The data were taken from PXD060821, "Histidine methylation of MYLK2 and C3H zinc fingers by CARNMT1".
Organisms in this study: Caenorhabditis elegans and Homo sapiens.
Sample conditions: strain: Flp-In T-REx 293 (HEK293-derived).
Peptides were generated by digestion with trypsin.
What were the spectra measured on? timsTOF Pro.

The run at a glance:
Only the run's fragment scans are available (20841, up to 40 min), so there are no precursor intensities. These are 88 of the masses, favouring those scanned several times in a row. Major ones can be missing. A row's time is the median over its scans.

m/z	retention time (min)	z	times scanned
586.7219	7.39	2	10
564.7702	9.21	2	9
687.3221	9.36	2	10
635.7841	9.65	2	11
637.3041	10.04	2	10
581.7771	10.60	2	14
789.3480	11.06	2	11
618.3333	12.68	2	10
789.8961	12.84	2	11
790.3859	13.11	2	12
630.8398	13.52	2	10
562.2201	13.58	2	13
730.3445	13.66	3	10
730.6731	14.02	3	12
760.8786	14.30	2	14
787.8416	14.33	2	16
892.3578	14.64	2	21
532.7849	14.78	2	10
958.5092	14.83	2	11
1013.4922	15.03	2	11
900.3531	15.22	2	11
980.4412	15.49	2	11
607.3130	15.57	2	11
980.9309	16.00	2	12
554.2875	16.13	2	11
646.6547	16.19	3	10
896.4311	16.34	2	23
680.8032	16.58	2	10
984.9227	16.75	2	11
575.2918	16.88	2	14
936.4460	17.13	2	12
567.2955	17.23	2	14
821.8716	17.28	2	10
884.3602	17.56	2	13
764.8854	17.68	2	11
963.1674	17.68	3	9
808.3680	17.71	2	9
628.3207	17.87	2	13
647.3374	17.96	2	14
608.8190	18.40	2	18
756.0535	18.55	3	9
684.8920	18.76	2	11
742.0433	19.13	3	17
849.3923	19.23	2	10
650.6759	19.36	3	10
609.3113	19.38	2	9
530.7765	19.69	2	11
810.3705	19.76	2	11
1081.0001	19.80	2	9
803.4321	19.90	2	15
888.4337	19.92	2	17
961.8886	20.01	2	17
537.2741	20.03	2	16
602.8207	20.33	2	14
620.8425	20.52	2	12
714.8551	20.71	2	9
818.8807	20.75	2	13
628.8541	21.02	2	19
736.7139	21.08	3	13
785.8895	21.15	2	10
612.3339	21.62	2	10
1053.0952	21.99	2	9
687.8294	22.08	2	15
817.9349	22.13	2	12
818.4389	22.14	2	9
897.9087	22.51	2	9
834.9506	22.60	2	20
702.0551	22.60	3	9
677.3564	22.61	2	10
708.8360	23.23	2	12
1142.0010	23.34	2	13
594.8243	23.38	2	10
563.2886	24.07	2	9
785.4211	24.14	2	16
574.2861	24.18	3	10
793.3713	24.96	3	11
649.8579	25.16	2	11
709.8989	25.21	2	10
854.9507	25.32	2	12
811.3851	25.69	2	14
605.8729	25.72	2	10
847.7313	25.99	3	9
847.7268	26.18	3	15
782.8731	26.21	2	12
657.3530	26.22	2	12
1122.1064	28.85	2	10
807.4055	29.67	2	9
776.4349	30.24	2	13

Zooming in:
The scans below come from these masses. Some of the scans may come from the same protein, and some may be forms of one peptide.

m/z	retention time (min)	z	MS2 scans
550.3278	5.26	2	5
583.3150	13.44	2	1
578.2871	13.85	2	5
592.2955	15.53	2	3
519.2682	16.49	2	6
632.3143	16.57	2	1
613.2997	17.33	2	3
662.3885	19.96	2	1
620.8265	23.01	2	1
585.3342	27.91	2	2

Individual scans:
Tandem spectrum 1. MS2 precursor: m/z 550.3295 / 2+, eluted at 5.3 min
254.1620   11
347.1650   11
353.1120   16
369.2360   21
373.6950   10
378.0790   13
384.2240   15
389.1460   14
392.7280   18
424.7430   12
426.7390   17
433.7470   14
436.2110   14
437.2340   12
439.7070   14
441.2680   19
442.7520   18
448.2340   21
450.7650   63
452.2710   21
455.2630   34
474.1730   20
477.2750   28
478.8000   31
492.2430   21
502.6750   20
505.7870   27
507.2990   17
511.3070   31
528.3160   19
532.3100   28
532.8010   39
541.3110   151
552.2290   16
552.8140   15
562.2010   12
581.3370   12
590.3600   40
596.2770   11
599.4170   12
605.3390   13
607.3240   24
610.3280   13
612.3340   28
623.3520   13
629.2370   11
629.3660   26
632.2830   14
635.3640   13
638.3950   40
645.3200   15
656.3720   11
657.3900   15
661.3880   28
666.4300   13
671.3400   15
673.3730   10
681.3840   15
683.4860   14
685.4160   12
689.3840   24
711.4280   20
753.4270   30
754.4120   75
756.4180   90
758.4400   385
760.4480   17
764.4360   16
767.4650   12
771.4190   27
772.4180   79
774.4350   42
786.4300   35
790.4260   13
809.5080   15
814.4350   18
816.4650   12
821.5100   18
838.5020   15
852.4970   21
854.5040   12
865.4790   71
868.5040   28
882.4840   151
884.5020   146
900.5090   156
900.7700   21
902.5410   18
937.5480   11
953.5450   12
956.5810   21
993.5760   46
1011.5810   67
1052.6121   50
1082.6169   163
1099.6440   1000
Fragment ions: -
Proposed sequence: no reliable match

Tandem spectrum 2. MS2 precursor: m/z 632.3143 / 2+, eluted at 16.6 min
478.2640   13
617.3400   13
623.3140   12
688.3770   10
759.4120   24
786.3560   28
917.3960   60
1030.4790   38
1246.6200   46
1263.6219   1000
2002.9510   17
Fragment ions: [(478.2640, "y4"), (786.3560, "b6"), (917.3960, "b7"), (1030.4790, "b8"), (623.3140, "prec-18^2"), (1263.6219, "prec")]
Proposed sequence: [Acetyl]-LRDTEEMLSK (unlikely)
Protein: Charged multivesicular body protein 4b (CHMP4B, Q9H444, Homo sapiens), if the peptide is right

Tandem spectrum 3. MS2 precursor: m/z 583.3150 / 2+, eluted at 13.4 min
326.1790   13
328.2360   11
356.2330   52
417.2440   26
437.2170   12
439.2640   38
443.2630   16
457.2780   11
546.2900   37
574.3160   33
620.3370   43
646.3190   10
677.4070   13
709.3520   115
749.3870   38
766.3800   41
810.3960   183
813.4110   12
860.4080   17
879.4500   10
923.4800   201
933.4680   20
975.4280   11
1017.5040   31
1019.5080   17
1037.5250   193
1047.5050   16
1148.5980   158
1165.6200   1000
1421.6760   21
Fragment ions: [(417.2440, "y3"), (546.2900, "y4"), (709.3520, "y5"), (810.3960, "y6"), (923.4800, "y7"), (1037.5250, "y8"), (356.2330, "b3"), (457.2780, "b4"), (620.3370, "b5"), (749.3870, "b6"), (1019.5080, "y8-18"), (439.2640, "b4-18"), (860.4080, "b7-18"), (328.2360, "a3"), (574.3160, "prec-18^2"), (1165.6200, "prec")]
Proposed sequence: KNITYEELR (confident)
Protein: OCIA domain-containing protein 1 (OCIAD1, Q9NX40, Homo sapiens)

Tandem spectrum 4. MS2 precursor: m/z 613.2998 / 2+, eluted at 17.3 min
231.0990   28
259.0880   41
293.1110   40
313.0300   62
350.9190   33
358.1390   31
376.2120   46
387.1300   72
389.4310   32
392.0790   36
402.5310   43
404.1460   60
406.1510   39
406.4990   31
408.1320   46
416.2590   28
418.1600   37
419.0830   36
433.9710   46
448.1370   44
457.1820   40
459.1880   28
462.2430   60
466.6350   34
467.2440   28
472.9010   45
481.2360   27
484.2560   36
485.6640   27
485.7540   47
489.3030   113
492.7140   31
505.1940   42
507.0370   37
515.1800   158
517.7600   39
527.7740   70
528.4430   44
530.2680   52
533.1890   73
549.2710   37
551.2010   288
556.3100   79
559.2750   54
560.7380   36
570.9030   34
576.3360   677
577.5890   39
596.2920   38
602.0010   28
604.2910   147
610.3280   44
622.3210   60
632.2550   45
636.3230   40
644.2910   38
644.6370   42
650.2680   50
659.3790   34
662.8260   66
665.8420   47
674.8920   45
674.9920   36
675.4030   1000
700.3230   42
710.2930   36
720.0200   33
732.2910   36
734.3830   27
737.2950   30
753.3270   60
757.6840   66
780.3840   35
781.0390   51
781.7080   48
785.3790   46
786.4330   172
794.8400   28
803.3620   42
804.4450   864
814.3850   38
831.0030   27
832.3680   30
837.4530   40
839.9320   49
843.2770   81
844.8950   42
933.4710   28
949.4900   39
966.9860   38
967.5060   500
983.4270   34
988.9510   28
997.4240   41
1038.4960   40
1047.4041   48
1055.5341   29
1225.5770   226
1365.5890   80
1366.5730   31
Fragment ions: [(376.2120, "y3"), (489.3030, "y4"), (576.3360, "y5"), (675.4030, "y6"), (804.4450, "y7"), (967.5060, "y8"), (484.2560, "y8^2"), (527.7740, "y9^2"), (259.0880, "b2"), (551.2010, "b4"), (650.2680, "b5"), (737.2950, "b6"), (786.4330, "y7-18"), (949.4900, "y8-18"), (404.1460, "b3-18"), (533.1890, "b4-18"), (632.2550, "b5-18"), (832.3680, "b7-18"), (231.0990, "a2"), (604.2910, "prec-18^2"), (293.1110, "int YE")]
Proposed sequence: [Acetyl]-ESYEVSLTQK (likely)
Protein: OCIA domain-containing protein 1 (OCIAD1, Q9NX40, Homo sapiens), if the peptide is right

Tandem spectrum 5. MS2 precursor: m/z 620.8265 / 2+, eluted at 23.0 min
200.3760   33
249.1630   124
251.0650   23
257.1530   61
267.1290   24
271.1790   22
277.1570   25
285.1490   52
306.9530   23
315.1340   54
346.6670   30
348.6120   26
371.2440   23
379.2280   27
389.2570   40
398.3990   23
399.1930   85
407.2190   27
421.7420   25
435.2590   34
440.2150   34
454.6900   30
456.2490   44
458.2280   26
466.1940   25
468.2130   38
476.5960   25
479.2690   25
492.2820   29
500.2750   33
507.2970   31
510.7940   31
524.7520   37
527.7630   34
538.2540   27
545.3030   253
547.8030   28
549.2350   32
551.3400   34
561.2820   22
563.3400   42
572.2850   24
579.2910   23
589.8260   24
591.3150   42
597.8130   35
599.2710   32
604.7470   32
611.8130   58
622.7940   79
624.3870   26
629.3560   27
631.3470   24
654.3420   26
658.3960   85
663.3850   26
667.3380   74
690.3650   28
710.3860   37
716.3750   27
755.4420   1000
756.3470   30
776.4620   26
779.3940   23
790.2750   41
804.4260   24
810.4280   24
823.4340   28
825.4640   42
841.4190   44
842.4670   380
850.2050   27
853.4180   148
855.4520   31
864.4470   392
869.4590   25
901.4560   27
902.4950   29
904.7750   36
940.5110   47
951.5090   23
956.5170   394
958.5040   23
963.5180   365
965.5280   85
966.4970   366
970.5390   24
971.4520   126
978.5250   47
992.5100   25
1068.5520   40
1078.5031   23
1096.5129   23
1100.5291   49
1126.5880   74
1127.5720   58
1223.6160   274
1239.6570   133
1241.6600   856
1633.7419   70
Fragment ions: [(545.3030, "y5"), (658.3960, "y6"), (755.4420, "y7"), (842.4670, "y8"), (421.7420, "y8^2"), (956.5170, "y9"), (285.1490, "b2"), (399.1930, "b3"), (271.1790, "y2-17"), (1068.5520, "y10-17"), (267.1290, "b2-18"), (468.2130, "b4-18"), (257.1530, "a2"), (611.8130, "prec-18^2")]
Proposed sequence: [Acetyl]-LENSPLGEALR (unlikely)
Protein: OCIA domain-containing protein 1 (OCIAD1, Q9NX40, Homo sapiens), if the peptide is right

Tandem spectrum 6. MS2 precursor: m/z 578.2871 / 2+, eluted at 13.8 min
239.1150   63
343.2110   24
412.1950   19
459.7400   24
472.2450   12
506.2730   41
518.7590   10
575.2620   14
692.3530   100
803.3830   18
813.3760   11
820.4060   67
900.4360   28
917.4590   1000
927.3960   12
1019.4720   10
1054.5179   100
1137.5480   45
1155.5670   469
Fragment ions: [(343.2110, "y3"), (506.2730, "y4"), (692.3530, "y5"), (820.4060, "y6"), (917.4590, "y7"), (1054.5179, "y8"), (239.1150, "b2"), (813.3760, "b6"), (803.3830, "y6-17"), (900.4360, "y7-17"), (1155.5670, "prec"), (575.2620, "int PQWY")]
Proposed sequence: THPQWYPAR (confident)
Protein: Very-long-chain enoyl-CoA reductase (TECR, Q9NZ01, Homo sapiens)

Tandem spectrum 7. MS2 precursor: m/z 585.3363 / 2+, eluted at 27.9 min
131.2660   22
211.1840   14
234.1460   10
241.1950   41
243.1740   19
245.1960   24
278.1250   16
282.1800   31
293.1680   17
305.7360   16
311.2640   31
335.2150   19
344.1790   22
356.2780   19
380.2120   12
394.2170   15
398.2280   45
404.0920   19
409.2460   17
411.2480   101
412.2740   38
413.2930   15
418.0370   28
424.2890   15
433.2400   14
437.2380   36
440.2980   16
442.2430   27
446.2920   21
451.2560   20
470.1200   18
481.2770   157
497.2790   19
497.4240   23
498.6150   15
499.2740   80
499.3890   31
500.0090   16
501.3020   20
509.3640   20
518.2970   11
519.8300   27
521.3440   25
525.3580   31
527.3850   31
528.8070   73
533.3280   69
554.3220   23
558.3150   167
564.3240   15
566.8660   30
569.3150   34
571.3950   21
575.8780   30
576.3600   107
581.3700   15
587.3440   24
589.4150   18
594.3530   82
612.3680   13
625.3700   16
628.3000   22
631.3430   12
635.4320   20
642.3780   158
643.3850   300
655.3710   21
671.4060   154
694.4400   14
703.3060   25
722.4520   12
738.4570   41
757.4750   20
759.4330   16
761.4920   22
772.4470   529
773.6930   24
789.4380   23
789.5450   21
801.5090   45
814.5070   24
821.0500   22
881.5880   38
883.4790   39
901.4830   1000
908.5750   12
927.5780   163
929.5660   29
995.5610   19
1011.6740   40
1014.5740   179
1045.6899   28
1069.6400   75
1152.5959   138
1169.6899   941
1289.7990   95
Fragment ions: [(411.2480, "y3"), (558.3150, "y4"), (671.4060, "y5"), (772.4470, "y6"), (901.4830, "y7"), (451.2560, "y7^2"), (1014.5740, "y8"), (398.2280, "b3"), (499.2740, "b4"), (612.3680, "b5"), (759.4330, "b6"), (995.5610, "b8"), (394.2170, "y3-17"), (883.4790, "y7-18"), (442.2430, "y7-18^2"), (380.2120, "b3-18"), (594.3530, "b5-18"), (241.1950, "a2")]
Proposed sequence: [Acetyl]-LLETLFVHR (probable)
Protein: Very-long-chain enoyl-CoA reductase (TECR, Q9NZ01, Homo sapiens)

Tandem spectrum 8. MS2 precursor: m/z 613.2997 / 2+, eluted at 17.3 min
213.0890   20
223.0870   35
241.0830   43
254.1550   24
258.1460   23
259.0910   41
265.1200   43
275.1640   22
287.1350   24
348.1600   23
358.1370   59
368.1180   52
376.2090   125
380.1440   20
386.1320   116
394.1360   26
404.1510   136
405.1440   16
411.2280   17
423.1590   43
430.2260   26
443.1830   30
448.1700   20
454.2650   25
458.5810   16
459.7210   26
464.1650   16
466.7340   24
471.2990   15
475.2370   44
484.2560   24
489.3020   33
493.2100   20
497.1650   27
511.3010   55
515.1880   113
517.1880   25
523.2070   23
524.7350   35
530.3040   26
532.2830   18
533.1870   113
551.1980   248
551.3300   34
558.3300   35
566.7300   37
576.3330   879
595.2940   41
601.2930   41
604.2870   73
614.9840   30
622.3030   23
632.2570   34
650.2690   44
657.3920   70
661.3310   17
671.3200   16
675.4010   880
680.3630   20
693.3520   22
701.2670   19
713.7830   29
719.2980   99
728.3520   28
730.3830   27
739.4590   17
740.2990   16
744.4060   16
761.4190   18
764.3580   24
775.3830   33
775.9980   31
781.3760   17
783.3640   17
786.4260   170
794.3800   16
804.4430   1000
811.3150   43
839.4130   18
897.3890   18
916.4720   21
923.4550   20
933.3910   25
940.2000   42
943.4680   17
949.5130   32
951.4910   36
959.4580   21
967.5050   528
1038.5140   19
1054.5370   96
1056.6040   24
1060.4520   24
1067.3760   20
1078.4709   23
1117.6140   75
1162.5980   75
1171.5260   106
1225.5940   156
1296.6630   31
Fragment ions: [(489.3020, "y4"), (576.3330, "y5"), (675.4010, "y6"), (804.4430, "y7"), (967.5050, "y8"), (484.2560, "y8^2"), (1054.5370, "y9"), (259.0910, "b2"), (551.1980, "b4"), (650.2690, "b5"), (258.1460, "y2-17"), (657.3920, "y6-18"), (786.4260, "y7-18"), (241.0830, "b2-18"), (533.1870, "b4-18"), (632.2570, "b5-18"), (1225.5940, "prec"), (380.1440, "int SYE"), (430.2260, "int SLTQ")]
Proposed sequence: [Acetyl]-ESYEVSLTQK (probable)
Protein: OCIA domain-containing protein 1 (OCIAD1, Q9NX40, Homo sapiens)

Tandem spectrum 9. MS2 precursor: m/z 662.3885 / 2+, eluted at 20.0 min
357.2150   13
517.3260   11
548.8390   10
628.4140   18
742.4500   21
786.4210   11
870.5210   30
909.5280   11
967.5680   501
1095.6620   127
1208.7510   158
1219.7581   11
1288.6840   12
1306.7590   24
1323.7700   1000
Fragment ions: [(628.4140, "y5"), (742.4500, "y6"), (870.5210, "y7"), (967.5680, "y8"), (1095.6620, "y9"), (1208.7510, "y10"), (357.2150, "b3"), (1323.7700, "prec")]
Proposed sequence: DLKPQNLLINR (confident)
Protein: Cyclin-dependent kinase 5 (CDK5, Q00535, Homo sapiens) (or a close relative)

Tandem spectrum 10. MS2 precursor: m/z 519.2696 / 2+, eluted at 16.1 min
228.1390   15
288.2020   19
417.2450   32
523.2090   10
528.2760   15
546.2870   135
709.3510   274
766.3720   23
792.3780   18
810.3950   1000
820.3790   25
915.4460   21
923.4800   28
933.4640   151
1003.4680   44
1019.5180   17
Compared with scan 3, this peptide measures about 128.09 Da lighter. Recurring here: that scan's y3, y4, y5, y6 and y7.
Fragment ions: [(288.2020, "y2"), (417.2450, "y3"), (546.2870, "y4"), (709.3510, "y5"), (810.3950, "y6"), (923.4800, "y7"), (528.2760, "y4-18")]
Proposed sequence: NITYEELR (confident)
Protein: OCIA domain-containing protein 1 (OCIAD1, Q9NX40, Homo sapiens)

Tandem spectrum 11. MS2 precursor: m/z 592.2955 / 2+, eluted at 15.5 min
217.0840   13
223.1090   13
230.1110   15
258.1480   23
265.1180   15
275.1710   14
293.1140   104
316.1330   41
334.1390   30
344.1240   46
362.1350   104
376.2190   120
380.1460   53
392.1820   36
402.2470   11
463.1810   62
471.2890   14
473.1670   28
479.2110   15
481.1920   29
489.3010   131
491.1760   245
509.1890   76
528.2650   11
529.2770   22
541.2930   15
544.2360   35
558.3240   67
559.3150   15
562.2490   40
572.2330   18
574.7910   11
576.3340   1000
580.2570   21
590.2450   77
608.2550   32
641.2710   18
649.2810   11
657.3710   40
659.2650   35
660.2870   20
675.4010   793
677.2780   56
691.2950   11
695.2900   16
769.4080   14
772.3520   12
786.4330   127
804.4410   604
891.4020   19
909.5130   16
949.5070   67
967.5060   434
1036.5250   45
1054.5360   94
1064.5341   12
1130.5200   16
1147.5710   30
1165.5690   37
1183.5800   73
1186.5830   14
Against scan 8, the neutral mass is about 42.01 Da lighter. Shared peaks include that scan's y4, y5, y6, y7, y8 and y9. Shifted by that mass: that scan's b2 to 217.0840, b4 to 509.1890, b5 to 608.2550.
Fragment ions: [(275.1710, "y2"), (376.2190, "y3"), (489.3010, "y4"), (576.3340, "y5"), (675.4010, "y6"), (804.4410, "y7"), (967.5060, "y8"), (1054.5360, "y9"), (217.0840, "b2"), (380.1460, "b3"), (509.1890, "b4"), (608.2550, "b5"), (695.2900, "b6"), (258.1480, "y2-17"), (471.2890, "y4-18"), (558.3240, "y5-18"), (559.3150, "y5-17"), (786.4330, "y7-18"), (949.5070, "y8-18"), (1036.5250, "y9-18"), (362.1350, "b3-18"), (491.1760, "b4-18"), (590.2450, "b5-18"), (677.2780, "b6-18"), (891.4020, "b8-18"), (481.1920, "a4"), (580.2570, "a5"), (1183.5800, "prec"), (230.1110, "int TQ"), (265.1180, "int YE-28"), (293.1140, "int YE"), (392.1820, "int YEV"), (479.2110, "int SYEV")]
Proposed sequence: ESYEVSLTQK (confident)
Protein: OCIA domain-containing protein 1 (OCIAD1, Q9NX40, Homo sapiens)

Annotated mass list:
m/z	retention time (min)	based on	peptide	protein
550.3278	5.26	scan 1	no label	-
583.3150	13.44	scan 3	KNITYEELR	OCIAD1
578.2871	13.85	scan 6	THPQWYPAR	TECR
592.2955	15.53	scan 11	ESYEVSLTQK	OCIAD1
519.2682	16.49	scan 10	NITYEELR	OCIAD1
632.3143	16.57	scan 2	[Acetyl]-LRDTEEMLSK (only a guess)	CHMP4B, if the peptide is right
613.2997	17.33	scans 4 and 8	[Acetyl]-ESYEVSLTQK	OCIAD1
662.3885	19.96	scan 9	DLKPQNLLINR	CDK5 (or a close relative)
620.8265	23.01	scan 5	[Acetyl]-LENSPLGEALR (only a guess)	OCIAD1, if the peptide is right
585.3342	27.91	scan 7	[Acetyl]-LLETLFVHR	TECR

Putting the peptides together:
- Scans 3, 8, 10 and 11: 3 peptides of OCIA domain-containing protein 1 (OCIAD1, Q9NX40, Homo sapiens). These scans cover residues 195-203 and 208-217 of its 245 residues. Scans 4 and 5 may belong here too.
- Scans 6 and 7: 2 peptides of Very-long-chain enoyl-CoA reductase (TECR, Q9NZ01, Homo sapiens). These scans cover residues 39-47 and 142-150 of its 308 residues.